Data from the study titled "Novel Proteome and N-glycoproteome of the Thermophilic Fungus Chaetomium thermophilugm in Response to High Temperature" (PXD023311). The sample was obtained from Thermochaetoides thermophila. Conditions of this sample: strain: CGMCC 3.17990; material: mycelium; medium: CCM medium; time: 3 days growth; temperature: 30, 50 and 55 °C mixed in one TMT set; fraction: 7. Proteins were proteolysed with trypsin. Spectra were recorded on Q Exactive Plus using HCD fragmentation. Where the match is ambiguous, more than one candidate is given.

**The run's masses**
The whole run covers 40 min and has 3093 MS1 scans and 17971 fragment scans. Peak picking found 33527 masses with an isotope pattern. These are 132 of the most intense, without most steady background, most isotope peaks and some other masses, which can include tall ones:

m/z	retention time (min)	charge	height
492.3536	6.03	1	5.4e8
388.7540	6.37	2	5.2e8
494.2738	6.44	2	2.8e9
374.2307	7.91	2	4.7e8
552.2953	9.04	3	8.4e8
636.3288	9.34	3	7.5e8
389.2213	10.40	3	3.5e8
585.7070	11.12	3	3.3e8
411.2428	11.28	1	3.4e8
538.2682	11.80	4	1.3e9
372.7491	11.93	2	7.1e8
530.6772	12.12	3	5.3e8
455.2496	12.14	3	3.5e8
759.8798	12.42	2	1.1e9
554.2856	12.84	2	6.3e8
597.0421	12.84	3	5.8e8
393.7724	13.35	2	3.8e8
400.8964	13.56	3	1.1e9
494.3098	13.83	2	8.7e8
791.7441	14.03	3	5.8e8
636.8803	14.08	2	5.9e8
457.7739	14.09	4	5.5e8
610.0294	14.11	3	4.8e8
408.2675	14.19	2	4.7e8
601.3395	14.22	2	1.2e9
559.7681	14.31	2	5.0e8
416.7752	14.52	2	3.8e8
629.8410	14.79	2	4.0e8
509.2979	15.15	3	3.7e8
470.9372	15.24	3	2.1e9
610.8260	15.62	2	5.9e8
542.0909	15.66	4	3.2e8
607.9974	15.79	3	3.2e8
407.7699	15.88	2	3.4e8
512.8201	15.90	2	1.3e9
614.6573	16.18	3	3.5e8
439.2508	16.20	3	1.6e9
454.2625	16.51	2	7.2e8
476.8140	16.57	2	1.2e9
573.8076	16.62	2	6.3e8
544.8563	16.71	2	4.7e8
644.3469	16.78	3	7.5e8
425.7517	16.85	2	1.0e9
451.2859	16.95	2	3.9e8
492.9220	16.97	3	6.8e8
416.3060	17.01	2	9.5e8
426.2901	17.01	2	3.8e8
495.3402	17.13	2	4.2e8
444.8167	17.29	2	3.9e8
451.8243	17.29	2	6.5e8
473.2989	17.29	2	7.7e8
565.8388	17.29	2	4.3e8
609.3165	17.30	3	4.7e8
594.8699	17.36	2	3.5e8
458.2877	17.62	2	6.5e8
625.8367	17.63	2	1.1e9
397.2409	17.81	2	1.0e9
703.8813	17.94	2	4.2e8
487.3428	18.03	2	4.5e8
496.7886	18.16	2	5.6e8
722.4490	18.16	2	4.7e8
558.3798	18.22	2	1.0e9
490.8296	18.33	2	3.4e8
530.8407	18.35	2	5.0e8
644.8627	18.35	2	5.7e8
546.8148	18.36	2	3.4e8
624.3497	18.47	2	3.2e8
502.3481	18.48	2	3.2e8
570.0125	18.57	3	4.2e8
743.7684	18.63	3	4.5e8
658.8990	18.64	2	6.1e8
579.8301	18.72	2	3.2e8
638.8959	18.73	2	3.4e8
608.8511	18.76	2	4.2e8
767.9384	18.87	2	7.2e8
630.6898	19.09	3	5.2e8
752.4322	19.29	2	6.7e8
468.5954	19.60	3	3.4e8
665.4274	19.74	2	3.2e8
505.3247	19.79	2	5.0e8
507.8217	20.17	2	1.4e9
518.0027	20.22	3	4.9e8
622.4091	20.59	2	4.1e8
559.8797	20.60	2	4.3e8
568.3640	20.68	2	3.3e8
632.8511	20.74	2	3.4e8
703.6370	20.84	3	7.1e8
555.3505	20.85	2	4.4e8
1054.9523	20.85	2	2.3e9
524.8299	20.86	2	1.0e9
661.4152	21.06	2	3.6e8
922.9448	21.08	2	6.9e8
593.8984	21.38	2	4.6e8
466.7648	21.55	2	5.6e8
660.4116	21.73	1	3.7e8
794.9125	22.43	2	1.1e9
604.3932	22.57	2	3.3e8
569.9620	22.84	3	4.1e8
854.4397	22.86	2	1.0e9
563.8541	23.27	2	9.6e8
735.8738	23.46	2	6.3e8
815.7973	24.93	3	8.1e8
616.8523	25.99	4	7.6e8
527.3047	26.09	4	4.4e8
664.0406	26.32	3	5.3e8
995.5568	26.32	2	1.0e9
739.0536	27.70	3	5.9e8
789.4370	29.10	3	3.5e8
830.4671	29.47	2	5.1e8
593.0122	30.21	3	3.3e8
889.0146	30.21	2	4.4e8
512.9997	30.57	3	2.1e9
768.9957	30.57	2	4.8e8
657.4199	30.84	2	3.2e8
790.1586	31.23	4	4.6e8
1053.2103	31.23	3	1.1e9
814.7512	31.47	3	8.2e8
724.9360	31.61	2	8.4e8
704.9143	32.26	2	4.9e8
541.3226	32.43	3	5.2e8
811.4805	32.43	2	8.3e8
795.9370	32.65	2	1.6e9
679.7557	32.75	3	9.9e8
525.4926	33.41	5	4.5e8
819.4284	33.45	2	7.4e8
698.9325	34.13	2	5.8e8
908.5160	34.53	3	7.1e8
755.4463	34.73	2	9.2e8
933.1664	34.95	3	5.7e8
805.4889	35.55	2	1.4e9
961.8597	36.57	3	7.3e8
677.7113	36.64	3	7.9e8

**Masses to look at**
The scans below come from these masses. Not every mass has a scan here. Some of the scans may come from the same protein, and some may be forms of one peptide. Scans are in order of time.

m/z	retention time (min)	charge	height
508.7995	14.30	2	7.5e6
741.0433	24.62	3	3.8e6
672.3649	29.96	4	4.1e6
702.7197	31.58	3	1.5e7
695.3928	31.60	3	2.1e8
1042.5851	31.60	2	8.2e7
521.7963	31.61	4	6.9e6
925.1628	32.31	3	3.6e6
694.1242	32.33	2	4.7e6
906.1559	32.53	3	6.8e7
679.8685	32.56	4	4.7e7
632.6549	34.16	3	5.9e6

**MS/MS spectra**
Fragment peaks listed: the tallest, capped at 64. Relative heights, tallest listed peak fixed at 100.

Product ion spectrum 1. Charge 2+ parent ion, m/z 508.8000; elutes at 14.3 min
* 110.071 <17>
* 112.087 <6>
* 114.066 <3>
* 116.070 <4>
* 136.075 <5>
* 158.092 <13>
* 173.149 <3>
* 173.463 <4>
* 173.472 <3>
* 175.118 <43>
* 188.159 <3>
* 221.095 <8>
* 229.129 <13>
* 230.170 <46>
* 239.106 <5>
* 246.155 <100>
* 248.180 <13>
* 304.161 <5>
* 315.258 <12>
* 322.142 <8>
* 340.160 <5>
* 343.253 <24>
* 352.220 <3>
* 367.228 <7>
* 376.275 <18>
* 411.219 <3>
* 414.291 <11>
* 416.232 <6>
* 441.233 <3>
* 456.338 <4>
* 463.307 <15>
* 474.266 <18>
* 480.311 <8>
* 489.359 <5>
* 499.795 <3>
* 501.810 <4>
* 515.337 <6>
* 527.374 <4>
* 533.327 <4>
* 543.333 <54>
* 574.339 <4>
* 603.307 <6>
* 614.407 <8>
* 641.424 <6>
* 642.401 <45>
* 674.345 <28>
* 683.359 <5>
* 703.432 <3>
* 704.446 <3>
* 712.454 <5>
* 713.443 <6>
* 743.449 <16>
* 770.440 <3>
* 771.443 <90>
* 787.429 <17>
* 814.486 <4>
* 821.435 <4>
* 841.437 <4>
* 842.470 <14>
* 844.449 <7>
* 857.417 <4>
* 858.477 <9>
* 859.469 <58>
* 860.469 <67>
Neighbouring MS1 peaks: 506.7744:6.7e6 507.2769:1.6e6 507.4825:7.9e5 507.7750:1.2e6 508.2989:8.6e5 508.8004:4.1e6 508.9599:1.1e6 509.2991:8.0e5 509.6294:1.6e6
Proposed peptides:
* [TMT6plex]-LAEVEAR 90%
Peak labels: 112.087 imm(R-NH3); 158.092 y1-NH3; 175.118 y1; 229.129 y2-NH3; 230.170 cleaved tag; 246.155 y2; 315.258 a1; 343.253 b1; 414.291 b2; 474.266 y4; 499.795 precursor-H2O^2+; 515.337 a3; 543.333 b3; 603.307 y5; 614.407 a4; 642.401 b4; 674.345 y6; 743.449 a5; 771.443 b5

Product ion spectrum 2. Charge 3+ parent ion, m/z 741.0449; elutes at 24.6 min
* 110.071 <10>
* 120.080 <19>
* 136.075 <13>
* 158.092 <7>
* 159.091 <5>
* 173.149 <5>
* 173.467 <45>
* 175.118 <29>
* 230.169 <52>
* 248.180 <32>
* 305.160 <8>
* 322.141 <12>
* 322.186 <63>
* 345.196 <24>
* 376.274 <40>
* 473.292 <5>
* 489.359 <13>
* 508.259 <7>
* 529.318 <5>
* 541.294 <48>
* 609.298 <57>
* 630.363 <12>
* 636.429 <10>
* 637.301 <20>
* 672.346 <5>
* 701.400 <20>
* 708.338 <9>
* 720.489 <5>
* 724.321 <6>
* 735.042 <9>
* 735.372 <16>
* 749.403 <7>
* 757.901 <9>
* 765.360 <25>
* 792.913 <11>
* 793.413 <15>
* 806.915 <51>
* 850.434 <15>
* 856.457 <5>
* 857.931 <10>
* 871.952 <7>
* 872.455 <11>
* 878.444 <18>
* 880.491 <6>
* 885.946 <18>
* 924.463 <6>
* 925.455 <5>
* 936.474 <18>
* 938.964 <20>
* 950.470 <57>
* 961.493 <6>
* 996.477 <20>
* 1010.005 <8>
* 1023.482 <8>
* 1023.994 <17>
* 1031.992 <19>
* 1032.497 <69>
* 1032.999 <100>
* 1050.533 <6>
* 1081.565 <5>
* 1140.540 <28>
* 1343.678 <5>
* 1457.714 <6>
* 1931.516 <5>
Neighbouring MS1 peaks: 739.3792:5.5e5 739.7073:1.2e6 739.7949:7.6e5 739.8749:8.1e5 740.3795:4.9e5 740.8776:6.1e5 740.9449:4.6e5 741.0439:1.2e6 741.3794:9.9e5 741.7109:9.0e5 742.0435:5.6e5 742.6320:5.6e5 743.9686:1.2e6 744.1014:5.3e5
Proposed peptides:
* [TMT6plex]-DYEAGLFDK[TMT6plex]DSAEFR 99%
Peak labels: 120.080 imm(F); 136.075 imm(Y); 158.092 y1-NH3; 175.118 y1; 230.169 cleaved tag; 305.160 y2-NH3; 322.186 y2; 345.196 b1; 473.292 internal DK[TMT6plex]; 508.259 b2; 541.294 y7^2+; 609.298 y5; 637.301 b3; 672.346 y9^2+; 708.338 b4; 724.321 y6; 735.042 precursor-H2O^3+; 735.372 precursor-NH3^3+; 749.403 b9^2+; 765.360 b5; 792.913 y12^2+; 793.413 y12^2+ 13C; 806.915 b10^2+; 850.434 b11^2+; 878.444 b6; 885.946 b12^2+; 938.964 y14^2+; 950.470 b13^2+; 1140.540 b8; 1343.678 y9

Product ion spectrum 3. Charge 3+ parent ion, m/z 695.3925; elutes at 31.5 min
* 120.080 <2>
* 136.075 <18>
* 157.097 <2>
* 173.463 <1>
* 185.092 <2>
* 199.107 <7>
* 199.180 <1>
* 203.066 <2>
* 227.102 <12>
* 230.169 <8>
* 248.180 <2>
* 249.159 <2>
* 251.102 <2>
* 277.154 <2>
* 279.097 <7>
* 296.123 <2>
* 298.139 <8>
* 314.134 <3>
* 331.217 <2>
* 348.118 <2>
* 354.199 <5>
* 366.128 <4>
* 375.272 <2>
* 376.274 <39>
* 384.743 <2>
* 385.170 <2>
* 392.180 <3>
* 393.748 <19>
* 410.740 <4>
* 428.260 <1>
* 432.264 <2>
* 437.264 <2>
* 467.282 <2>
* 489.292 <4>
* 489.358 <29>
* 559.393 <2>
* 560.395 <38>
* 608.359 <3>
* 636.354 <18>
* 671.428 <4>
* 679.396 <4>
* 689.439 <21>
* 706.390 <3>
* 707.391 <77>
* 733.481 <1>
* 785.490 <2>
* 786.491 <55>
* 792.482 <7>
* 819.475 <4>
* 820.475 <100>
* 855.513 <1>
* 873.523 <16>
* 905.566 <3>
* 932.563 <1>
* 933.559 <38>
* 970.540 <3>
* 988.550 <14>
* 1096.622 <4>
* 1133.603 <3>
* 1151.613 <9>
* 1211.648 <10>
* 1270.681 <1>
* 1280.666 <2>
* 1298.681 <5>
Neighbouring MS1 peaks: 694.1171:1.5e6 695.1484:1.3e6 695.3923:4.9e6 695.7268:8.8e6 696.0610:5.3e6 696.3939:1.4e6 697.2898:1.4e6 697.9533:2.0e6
Proposed peptides:
* [TMT6plex]-TTGFALIYDSPEALK[TMT6plex] 99%
Peak labels: 120.080 imm(F); 136.075 imm(Y); 157.097 internal SP-CO; 185.092 internal SP; 199.107 internal PE-CO; 203.066 internal DS; 227.102 internal PE; 230.169 cleaved tag; 249.159 internal IY-CO; 251.102 internal YD-CO; 277.154 internal IY; 279.097 internal YD; 296.123 internal SPE-H2O; 298.139 internal PEA; 314.134 internal SPE; 331.217 b1; 348.118 internal YDS-H2O; 366.128 internal YDS; 376.274 y1; 384.743 y5-H2O^2+; 385.170 internal SPEA; 392.180 internal IYD; 393.748 y5^2+; 428.260 y6-H2O^2+; 432.264 b2; 437.264 y6^2+; 489.358 y2; 560.395 y3; 608.359 a4; 636.354 b4; 671.428 y4-H2O; 679.396 a5; 689.439 y4; 707.391 b5; 786.491 y5; 792.482 a6; 820.475 b6; 855.513 y6-H2O; 873.523 y6; 905.566 a7; 933.559 b7; 970.540 y7-H2O; 988.550 y7; 1096.622 b8; 1133.603 y8-H2O; 1151.613 y8; 1211.648 b9; 1270.681 a10; 1280.666 b10-H2O; 1298.681 b10

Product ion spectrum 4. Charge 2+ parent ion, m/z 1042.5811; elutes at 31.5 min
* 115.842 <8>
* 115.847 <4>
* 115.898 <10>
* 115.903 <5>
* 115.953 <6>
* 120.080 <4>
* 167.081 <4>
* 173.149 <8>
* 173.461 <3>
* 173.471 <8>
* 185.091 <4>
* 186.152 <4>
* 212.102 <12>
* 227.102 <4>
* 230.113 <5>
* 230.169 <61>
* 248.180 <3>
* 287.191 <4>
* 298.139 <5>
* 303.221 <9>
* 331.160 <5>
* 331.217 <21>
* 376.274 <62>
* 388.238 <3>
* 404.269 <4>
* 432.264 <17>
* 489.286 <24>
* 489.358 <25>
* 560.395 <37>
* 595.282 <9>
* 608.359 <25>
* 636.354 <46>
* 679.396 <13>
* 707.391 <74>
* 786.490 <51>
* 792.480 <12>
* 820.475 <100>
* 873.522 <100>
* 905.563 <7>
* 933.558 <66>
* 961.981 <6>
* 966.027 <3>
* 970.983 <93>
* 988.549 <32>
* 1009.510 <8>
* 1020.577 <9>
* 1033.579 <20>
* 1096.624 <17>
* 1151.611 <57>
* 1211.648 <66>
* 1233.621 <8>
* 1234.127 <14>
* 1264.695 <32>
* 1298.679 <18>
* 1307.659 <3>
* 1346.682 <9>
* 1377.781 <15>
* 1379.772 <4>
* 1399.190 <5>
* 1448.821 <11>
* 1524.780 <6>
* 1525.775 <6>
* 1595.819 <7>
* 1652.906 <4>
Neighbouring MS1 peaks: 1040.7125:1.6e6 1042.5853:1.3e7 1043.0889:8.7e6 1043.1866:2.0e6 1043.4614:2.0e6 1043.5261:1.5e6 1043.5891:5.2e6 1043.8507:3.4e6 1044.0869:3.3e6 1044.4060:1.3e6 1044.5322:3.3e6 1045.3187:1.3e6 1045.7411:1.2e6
The same neutral mass as scan 3, in a different charge state and at about the same time. The peaks in common include scan 3's b10, y1, y2, y3, y5, y6, y7 and y8.
Proposed peptides:
* [TMT6plex]-TTGFALIYDSPEALK[TMT6plex] 99%
Peak labels: 120.080 imm(F); 167.081 internal SP-H2O; 185.091 internal SP; 227.102 internal PE; 230.169 cleaved tag; 298.139 internal PEA; 303.221 a1; 331.217 b1; 376.274 y1; 404.269 a2; 432.264 b2; 489.286 b3; 489.358 y2; 560.395 y3; 608.359 a4; 636.354 b4; 679.396 a5; 707.391 b5; 786.490 y5; 792.480 a6; 820.475 b6; 873.522 y6; 905.563 a7; 933.558 b7; 988.549 y7; 1033.579 precursor-H2O^2+; 1096.624 b8; 1151.611 y8; 1211.648 b9; 1264.695 y9; 1298.679 b10; 1377.781 y10; 1448.821 y11; 1524.780 b12; 1525.775 b12 13C; 1595.819 b13; 1652.906 y13

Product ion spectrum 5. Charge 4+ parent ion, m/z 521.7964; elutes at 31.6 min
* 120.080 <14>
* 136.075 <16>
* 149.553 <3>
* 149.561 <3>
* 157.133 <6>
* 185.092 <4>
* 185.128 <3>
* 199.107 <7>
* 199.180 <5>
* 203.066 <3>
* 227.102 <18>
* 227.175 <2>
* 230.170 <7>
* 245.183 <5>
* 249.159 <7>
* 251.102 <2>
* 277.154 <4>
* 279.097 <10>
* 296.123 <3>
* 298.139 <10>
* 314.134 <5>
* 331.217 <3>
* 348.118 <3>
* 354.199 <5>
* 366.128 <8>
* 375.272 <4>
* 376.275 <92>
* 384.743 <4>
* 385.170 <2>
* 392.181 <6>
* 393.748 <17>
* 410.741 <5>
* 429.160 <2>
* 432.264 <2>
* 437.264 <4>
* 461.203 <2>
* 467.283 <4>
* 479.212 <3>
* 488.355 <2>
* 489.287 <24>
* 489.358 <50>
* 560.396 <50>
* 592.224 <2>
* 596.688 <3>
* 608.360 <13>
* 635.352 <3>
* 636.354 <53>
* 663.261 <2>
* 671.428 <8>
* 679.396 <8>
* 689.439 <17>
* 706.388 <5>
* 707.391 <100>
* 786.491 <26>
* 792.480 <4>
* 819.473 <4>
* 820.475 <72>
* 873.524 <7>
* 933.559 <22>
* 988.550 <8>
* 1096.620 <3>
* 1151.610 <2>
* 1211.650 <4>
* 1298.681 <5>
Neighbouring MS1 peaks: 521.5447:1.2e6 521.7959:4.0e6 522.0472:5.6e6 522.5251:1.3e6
The same neutral mass as scan 3, at another charge and at about the same time. The peaks in common include scan 3's y3, y4, y5, y5^2+, y6, y6^2+, y7 and y8.
Proposed peptides:
* [TMT6plex]-TTGFALIYDSPEALK[TMT6plex] 99%
Peak labels: 120.080 imm(F); 136.075 imm(Y); 157.133 internal AL-CO; 185.092 internal SP; 185.128 internal AL; 199.107 internal PE-CO; 199.180 internal LI-CO; 203.066 internal DS; 227.102 internal PE; 227.175 internal LI; 230.170 cleaved tag; 245.183 y2^2+; 249.159 internal IY-CO; 251.102 internal YD-CO; 277.154 internal IY; 279.097 internal YD; 296.123 internal SPE-H2O; 298.139 internal PEA; 314.134 internal SPE; 331.217 b1; 348.118 internal YDS-H2O; 366.128 internal YDS; 376.275 y1; 384.743 y5-H2O^2+; 385.170 internal SPEA; 392.181 internal IYD; 393.748 y5^2+; 429.160 internal DSPE; 432.264 b2; 437.264 y6^2+; 479.212 internal IYDS; 489.287 b3; 489.358 y2; 560.396 y3; 608.360 a4; 636.354 b4; 671.428 y4-H2O; 679.396 a5; 689.439 y4; 707.391 b5; 786.491 y5; 792.480 a6; 820.475 b6; 873.524 y6; 933.559 b7; 988.550 y7; 1096.620 b8; 1151.610 y8; 1211.650 b9; 1298.681 b10

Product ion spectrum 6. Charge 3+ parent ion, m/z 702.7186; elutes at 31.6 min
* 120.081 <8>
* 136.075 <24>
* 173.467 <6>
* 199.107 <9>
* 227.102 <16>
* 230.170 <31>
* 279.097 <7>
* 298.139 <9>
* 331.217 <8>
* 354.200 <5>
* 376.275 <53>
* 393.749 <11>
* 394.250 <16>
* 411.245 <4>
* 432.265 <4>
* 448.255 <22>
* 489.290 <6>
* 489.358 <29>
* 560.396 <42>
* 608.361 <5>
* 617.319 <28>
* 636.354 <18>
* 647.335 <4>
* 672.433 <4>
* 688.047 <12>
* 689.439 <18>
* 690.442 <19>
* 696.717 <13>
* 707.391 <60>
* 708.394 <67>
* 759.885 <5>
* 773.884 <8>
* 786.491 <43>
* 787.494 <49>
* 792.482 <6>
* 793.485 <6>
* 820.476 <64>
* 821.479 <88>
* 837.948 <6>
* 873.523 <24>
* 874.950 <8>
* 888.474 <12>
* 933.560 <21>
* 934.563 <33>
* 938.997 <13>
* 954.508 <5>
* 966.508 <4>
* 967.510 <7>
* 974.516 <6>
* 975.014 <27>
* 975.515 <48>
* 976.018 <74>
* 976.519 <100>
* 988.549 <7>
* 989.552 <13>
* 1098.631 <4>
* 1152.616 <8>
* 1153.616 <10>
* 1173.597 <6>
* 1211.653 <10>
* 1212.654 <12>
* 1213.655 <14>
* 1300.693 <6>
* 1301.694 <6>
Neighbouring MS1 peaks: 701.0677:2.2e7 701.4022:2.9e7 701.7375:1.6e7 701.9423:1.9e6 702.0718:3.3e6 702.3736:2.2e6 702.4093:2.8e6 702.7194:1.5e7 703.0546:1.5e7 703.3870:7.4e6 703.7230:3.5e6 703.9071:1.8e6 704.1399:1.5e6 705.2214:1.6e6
Against scan 5, the neutral mass is about 21.98 Da heavier. Recurring here: scan 5's b7, y1, y2, y3, y4, y5, y5^2+ and y6. Shifted by that mass: that scan's y8 to 1173.597.
Proposed peptides:
* [TMT6plex]-TTGFALIYDSPEALK[TMT6plex] with a sodium ion in place of a proton (+21.982 Da) (unlocalised) 90%
Peak labels: 120.081 imm(F); 136.075 imm(Y); 230.170 cleaved tag; 298.139 internal PEA; 331.217 b1; 376.275 y1; 393.749 y5^2+; 432.265 b2; 489.290 b3; 489.358 y2; 560.396 y3; 608.361 a4; 636.354 b4; 689.439 y4; 696.717 precursor-H2O^3+; 707.391 b5; 786.491 y5; 792.482 a6; 820.476 b6; 837.948 y13^2+; 873.523 y6; 888.474 y14^2+; 933.560 b7; 1173.597 y8

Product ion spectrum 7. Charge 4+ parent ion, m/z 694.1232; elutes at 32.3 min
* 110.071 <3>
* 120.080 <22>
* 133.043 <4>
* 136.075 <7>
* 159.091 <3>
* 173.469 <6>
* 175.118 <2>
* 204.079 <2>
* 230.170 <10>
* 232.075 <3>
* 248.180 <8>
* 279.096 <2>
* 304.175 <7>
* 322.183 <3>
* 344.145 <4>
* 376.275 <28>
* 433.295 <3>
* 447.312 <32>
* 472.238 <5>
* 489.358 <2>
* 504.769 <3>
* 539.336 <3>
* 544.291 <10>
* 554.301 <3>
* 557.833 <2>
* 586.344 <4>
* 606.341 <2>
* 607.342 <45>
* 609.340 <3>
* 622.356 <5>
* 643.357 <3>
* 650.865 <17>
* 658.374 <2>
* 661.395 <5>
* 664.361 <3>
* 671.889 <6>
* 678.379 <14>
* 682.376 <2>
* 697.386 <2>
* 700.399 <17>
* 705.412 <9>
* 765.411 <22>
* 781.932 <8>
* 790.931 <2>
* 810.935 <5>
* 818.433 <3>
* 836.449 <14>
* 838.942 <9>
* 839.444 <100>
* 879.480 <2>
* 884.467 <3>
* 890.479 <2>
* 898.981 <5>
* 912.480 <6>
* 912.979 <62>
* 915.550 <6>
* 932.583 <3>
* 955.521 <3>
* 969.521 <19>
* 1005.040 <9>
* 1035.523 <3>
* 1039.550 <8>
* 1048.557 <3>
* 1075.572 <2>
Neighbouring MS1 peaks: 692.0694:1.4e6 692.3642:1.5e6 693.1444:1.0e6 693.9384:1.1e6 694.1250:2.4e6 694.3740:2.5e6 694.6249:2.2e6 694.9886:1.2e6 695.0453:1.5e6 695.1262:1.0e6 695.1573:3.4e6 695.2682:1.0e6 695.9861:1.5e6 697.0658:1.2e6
Proposed peptides:
* [TMT6plex]-ANEVNK[TMT6plex]E[Carbamidomethyl]VYDFLASAC[Carbamidomethyl]AK[TMT6plex] 65%
* [TMT6plex]-ANEVNK[TMT6plex]EVYD[Carbamidomethyl]FLASAC[Carbamidomethyl]AK[TMT6plex] 5%
The site of the modification is ambiguous.
Peak labels for the first candidate: 120.080 imm(F); 133.043 imm(C(cam)); 136.075 imm(Y); 204.079 internal AC[Carbamidomethyl]-CO; 230.170 cleaved tag; 232.075 internal AC[Carbamidomethyl]; 279.096 internal YD; 304.175 y3^2+; 376.275 y1; 447.312 y2; 544.291 b3; 557.833 b6^2+; 607.342 y3; 643.357 b4; 650.865 b7^2+; 658.374 internal NK[TMT6plex]E[Carbamidomethyl]; 678.379 y4; 700.399 b8^2+; 765.411 y5; 781.932 b9^2+; 818.433 y6-H2O; 836.449 y6; 839.444 b10^2+; 912.979 b11^2+; 969.521 b12^2+; 1005.040 b13^2+; 1039.550 b14-H2O^2+; 1048.557 b14^2+

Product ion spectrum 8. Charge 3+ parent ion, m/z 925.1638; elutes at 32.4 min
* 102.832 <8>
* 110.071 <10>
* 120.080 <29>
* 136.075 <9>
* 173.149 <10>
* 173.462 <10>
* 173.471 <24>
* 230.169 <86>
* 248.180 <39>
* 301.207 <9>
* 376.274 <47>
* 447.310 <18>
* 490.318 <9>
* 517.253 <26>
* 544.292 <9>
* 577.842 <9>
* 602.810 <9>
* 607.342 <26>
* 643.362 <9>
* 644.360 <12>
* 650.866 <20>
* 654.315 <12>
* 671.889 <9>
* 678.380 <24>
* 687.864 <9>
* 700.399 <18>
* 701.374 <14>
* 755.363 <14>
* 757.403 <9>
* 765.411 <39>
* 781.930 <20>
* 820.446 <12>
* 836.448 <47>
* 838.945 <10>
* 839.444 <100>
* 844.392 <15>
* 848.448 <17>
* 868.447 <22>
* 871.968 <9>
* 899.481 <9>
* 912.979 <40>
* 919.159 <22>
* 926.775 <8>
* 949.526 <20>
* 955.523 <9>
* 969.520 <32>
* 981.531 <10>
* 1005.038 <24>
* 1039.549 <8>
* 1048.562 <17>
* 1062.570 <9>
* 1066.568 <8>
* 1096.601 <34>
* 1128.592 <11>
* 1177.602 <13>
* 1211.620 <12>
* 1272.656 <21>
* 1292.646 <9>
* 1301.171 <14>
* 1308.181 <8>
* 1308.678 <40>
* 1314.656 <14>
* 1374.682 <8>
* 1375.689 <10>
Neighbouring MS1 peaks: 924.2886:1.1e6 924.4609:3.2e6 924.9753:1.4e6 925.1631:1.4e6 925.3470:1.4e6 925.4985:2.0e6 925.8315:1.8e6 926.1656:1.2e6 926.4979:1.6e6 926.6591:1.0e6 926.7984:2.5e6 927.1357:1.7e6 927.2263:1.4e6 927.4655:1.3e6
Proposed peptides:
* [TMT6plex]-ANEVNK[TMT6plex]E[Carbamidomethyl]VYDFLASAC[Carbamidomethyl]AK[TMT6plex] 90%
Peak labels: 120.080 imm(F); 136.075 imm(Y); 230.169 cleaved tag; 301.207 b1; 376.274 y1; 447.310 y2; 544.292 b3; 607.342 y3; 643.362 b4; 650.866 b7^2+; 678.380 y4; 700.399 b8^2+; 757.403 b5; 765.411 y5; 781.930 b9^2+; 836.448 y6; 839.444 b10^2+; 912.979 b11^2+; 919.159 precursor-H2O^3+; 949.526 y7; 969.520 b12^2+; 1005.038 b13^2+; 1039.549 b14-H2O^2+; 1048.562 b14^2+; 1096.601 y8; 1211.620 y9; 1374.682 y10; 1375.689 y10 13C

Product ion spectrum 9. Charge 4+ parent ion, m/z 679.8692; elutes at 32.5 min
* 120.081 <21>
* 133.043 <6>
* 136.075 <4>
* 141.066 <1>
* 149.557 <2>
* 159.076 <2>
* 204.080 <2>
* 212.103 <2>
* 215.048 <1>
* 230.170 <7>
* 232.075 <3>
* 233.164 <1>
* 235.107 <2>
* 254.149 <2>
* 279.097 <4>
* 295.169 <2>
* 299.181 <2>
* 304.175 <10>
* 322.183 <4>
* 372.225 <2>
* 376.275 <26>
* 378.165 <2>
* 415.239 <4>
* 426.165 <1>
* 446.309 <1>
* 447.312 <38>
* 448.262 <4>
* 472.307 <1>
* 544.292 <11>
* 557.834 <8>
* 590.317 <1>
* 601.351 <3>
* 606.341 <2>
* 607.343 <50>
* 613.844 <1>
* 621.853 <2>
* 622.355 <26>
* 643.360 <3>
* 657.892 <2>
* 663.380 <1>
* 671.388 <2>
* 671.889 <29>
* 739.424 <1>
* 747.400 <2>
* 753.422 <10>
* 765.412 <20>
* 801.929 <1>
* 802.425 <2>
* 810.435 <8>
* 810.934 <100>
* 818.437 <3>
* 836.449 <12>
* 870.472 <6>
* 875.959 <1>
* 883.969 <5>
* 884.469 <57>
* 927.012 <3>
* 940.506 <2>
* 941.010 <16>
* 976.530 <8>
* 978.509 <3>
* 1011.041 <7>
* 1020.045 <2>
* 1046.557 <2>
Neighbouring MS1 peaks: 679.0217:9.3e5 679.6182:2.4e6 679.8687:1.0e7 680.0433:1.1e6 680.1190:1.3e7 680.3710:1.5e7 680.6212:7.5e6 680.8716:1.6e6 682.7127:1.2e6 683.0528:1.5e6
Relative to scan 8, the neutral mass is about 57.02 Da lighter. The peaks in common include that scan's b3, b4, y1, y2, y3, y5 and y6. Shifted by that mass, divided by the ion's charge: that scan's b7^2+ to 622.355, b8^2+ to 671.889, b9^2+ to 753.422, b10^2+ to 810.934, b11^2+ to 884.469.
Proposed peptides:
* [TMT6plex]-ANEVNK[TMT6plex]EVYDFLASAC[Carbamidomethyl]AK[TMT6plex] 99%
Peak labels: 120.081 imm(F); 133.043 imm(C(cam)); 136.075 imm(Y); 141.066 internal AS-H2O; 159.076 internal AS; 204.080 internal AC[Carbamidomethyl]-CO; 230.170 cleaved tag; 232.075 internal AC[Carbamidomethyl]; 279.097 internal YD; 304.175 y3^2+; 376.275 y1; 378.165 internal VYD; 426.165 internal YDF; 447.312 y2; 472.307 internal NK[TMT6plex]; 544.292 b3; 557.834 b6^2+; 590.317 y3-NH3; 601.351 internal NK[TMT6plex]E; 607.343 y3; 613.844 b7-NH3^2+; 622.355 b7^2+; 643.360 b4; 663.380 b8-NH3^2+; 671.889 b8^2+; 747.400 y5-H2O; 753.422 b9^2+; 765.412 y5; 801.929 b10-H2O^2+; 802.425 b10-NH3^2+; 810.934 b10^2+; 818.437 y6-H2O; 836.449 y6; 875.959 b11-NH3^2+; 884.469 b11^2+; 941.010 b12^2+; 976.530 b13^2+; 1011.041 b14-H2O^2+; 1020.045 b14^2+; 1046.557 b15-H2O^2+

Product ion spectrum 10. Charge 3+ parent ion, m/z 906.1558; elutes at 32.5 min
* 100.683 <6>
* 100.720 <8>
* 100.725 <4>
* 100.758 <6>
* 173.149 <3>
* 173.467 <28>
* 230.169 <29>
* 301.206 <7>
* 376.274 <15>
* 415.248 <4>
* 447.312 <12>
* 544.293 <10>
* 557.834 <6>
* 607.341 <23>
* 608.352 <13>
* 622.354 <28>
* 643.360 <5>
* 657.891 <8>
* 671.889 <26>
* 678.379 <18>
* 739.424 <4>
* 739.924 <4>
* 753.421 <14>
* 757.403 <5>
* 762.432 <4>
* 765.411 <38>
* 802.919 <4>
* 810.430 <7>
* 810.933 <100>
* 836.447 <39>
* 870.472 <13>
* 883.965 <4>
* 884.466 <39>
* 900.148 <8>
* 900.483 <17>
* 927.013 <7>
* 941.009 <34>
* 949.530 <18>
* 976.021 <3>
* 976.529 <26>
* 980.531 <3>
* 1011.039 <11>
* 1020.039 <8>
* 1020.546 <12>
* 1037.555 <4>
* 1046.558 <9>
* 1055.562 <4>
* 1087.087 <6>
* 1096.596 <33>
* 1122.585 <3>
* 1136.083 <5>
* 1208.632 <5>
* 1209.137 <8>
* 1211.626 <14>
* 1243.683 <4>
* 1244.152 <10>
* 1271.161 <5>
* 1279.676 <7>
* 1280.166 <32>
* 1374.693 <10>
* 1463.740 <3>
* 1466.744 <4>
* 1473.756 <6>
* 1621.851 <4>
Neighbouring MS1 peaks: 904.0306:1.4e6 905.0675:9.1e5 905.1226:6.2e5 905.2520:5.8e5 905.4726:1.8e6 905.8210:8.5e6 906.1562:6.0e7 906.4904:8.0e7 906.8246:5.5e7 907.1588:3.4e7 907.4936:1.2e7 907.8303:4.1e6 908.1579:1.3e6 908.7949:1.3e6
The same neutral mass as scan 9, in a different charge state and at about the same time. Recurring here: scan 9's b12^2+, b13^2+, b14^2+, y1, y2, y3, y5 and y6.
Proposed peptides:
* [TMT6plex]-ANEVNK[TMT6plex]EVYDFLASAC[Carbamidomethyl]AK[TMT6plex] 99%
Peak labels: 230.169 cleaved tag; 301.206 b1; 376.274 y1; 415.248 b2; 447.312 y2; 544.293 b3; 557.834 b6^2+; 607.341 y3; 622.354 b7^2+; 643.360 b4; 671.889 b8^2+; 678.379 y4; 753.421 b9^2+; 757.403 b5; 765.411 y5; 810.933 b10^2+; 836.447 y6; 884.466 b11^2+; 900.148 precursor-H2O^3+; 900.483 precursor-NH3^3+; 941.009 b12^2+; 949.530 y7; 976.529 b13^2+; 980.531 y13^2+; 1011.039 b14-H2O^2+; 1020.039 b14^2+; 1020.546 b14^2+ 13C; 1037.555 y14^2+; 1046.558 b15-H2O^2+; 1055.562 b15^2+; 1087.087 y15^2+; 1096.596 y8; 1208.632 y17^2+; 1209.137 y17^2+ 13C; 1211.626 y9; 1374.693 y10; 1473.756 y11

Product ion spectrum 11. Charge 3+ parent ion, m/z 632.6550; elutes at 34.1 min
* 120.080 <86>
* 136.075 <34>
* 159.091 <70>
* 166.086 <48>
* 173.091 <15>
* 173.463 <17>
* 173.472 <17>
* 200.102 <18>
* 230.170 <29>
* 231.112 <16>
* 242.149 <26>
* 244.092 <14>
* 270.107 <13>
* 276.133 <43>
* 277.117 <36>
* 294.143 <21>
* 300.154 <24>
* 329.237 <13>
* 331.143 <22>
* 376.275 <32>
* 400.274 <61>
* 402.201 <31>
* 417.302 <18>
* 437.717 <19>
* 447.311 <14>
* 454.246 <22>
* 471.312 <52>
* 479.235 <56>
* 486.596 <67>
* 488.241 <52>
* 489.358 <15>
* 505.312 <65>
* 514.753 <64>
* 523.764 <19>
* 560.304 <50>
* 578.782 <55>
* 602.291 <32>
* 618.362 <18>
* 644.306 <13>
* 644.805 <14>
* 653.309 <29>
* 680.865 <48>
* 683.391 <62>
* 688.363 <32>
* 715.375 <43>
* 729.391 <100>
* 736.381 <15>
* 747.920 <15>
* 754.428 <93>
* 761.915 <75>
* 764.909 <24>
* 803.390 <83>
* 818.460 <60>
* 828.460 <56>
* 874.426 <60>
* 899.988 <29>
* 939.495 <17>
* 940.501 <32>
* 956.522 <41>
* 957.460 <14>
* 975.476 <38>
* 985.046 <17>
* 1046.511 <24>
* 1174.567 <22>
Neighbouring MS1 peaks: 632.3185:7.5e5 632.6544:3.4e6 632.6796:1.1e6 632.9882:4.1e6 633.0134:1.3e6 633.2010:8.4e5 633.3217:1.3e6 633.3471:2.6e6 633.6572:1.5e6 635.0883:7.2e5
Proposed peptides:
* [TMT6plex]-VAC[Carbamidomethyl]QDATAQMAILQF 99%
Peak labels: 120.080 imm(F); 166.086 y1; 230.170 cleaved tag; 276.133 y2-H2O; 277.117 y2-NH3; 294.143 y2; 329.237 b1; 331.143 internal AQM; 400.274 b2; 560.304 b3; 688.363 b4; 803.390 b5; 874.426 b6; 957.460 b7-H2O; 975.476 b7; 1046.511 b8; 1174.567 b9

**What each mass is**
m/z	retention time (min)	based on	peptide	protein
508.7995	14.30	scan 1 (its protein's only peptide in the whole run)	[TMT6plex]-LAEVEAR	Protein CASP (G0SGX5) (rests on one peptide)
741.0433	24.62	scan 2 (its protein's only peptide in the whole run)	[TMT6plex]-DYEAGLFDK[TMT6plex]DSAEFR	rRNA adenine N(6)-methyltransferase (G0SB69) (rests on one peptide)
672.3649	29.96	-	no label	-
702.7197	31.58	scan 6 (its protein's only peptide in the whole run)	[TMT6plex]-TTGFALIYDSPEALK[TMT6plex] and a sodium ion in place of a proton (+21.982 Da), position not fixed by the fragments	CTHT_0041970.2 (rests on one peptide)
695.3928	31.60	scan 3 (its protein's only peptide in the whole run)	[TMT6plex]-TTGFALIYDSPEALK[TMT6plex]	CTHT_0041970.2 (rests on one peptide)
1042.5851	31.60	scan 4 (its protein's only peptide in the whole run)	[TMT6plex]-TTGFALIYDSPEALK[TMT6plex]	CTHT_0041970.2 (rests on one peptide)
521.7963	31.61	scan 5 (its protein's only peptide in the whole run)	[TMT6plex]-TTGFALIYDSPEALK[TMT6plex]	CTHT_0041970.2 (rests on one peptide)
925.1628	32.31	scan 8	[TMT6plex]-ANEVNK[TMT6plex]E[Carbamidomethyl]VYDFLASAC[Carbamidomethyl]AK[TMT6plex]	Aconitate hydratase, mitochondrial (G0SB45)
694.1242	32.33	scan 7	[TMT6plex]-ANEVNK[TMT6plex]E[Carbamidomethyl]VYDFLASAC[Carbamidomethyl]AK[TMT6plex] (uncertain)	Aconitate hydratase, mitochondrial (G0SB45), if the peptide is right
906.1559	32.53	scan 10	[TMT6plex]-ANEVNK[TMT6plex]EVYDFLASAC[Carbamidomethyl]AK[TMT6plex]	Aconitate hydratase, mitochondrial (G0SB45)
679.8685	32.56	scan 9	[TMT6plex]-ANEVNK[TMT6plex]EVYDFLASAC[Carbamidomethyl]AK[TMT6plex]	Aconitate hydratase, mitochondrial (G0SB45)
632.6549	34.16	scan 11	[TMT6plex]-VAC[Carbamidomethyl]QDATAQMAILQF	Aconitate hydratase, mitochondrial (G0SB45)

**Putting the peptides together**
- Scans 8, 9, 10 and 11: 2 peptides of Aconitate hydratase, mitochondrial (CTHT_0048840, G0SB45, Chaetomium thermophilum). These scans cover residues 102-116 and 149-166 of its 764 residues. Scan 7 may belong here too.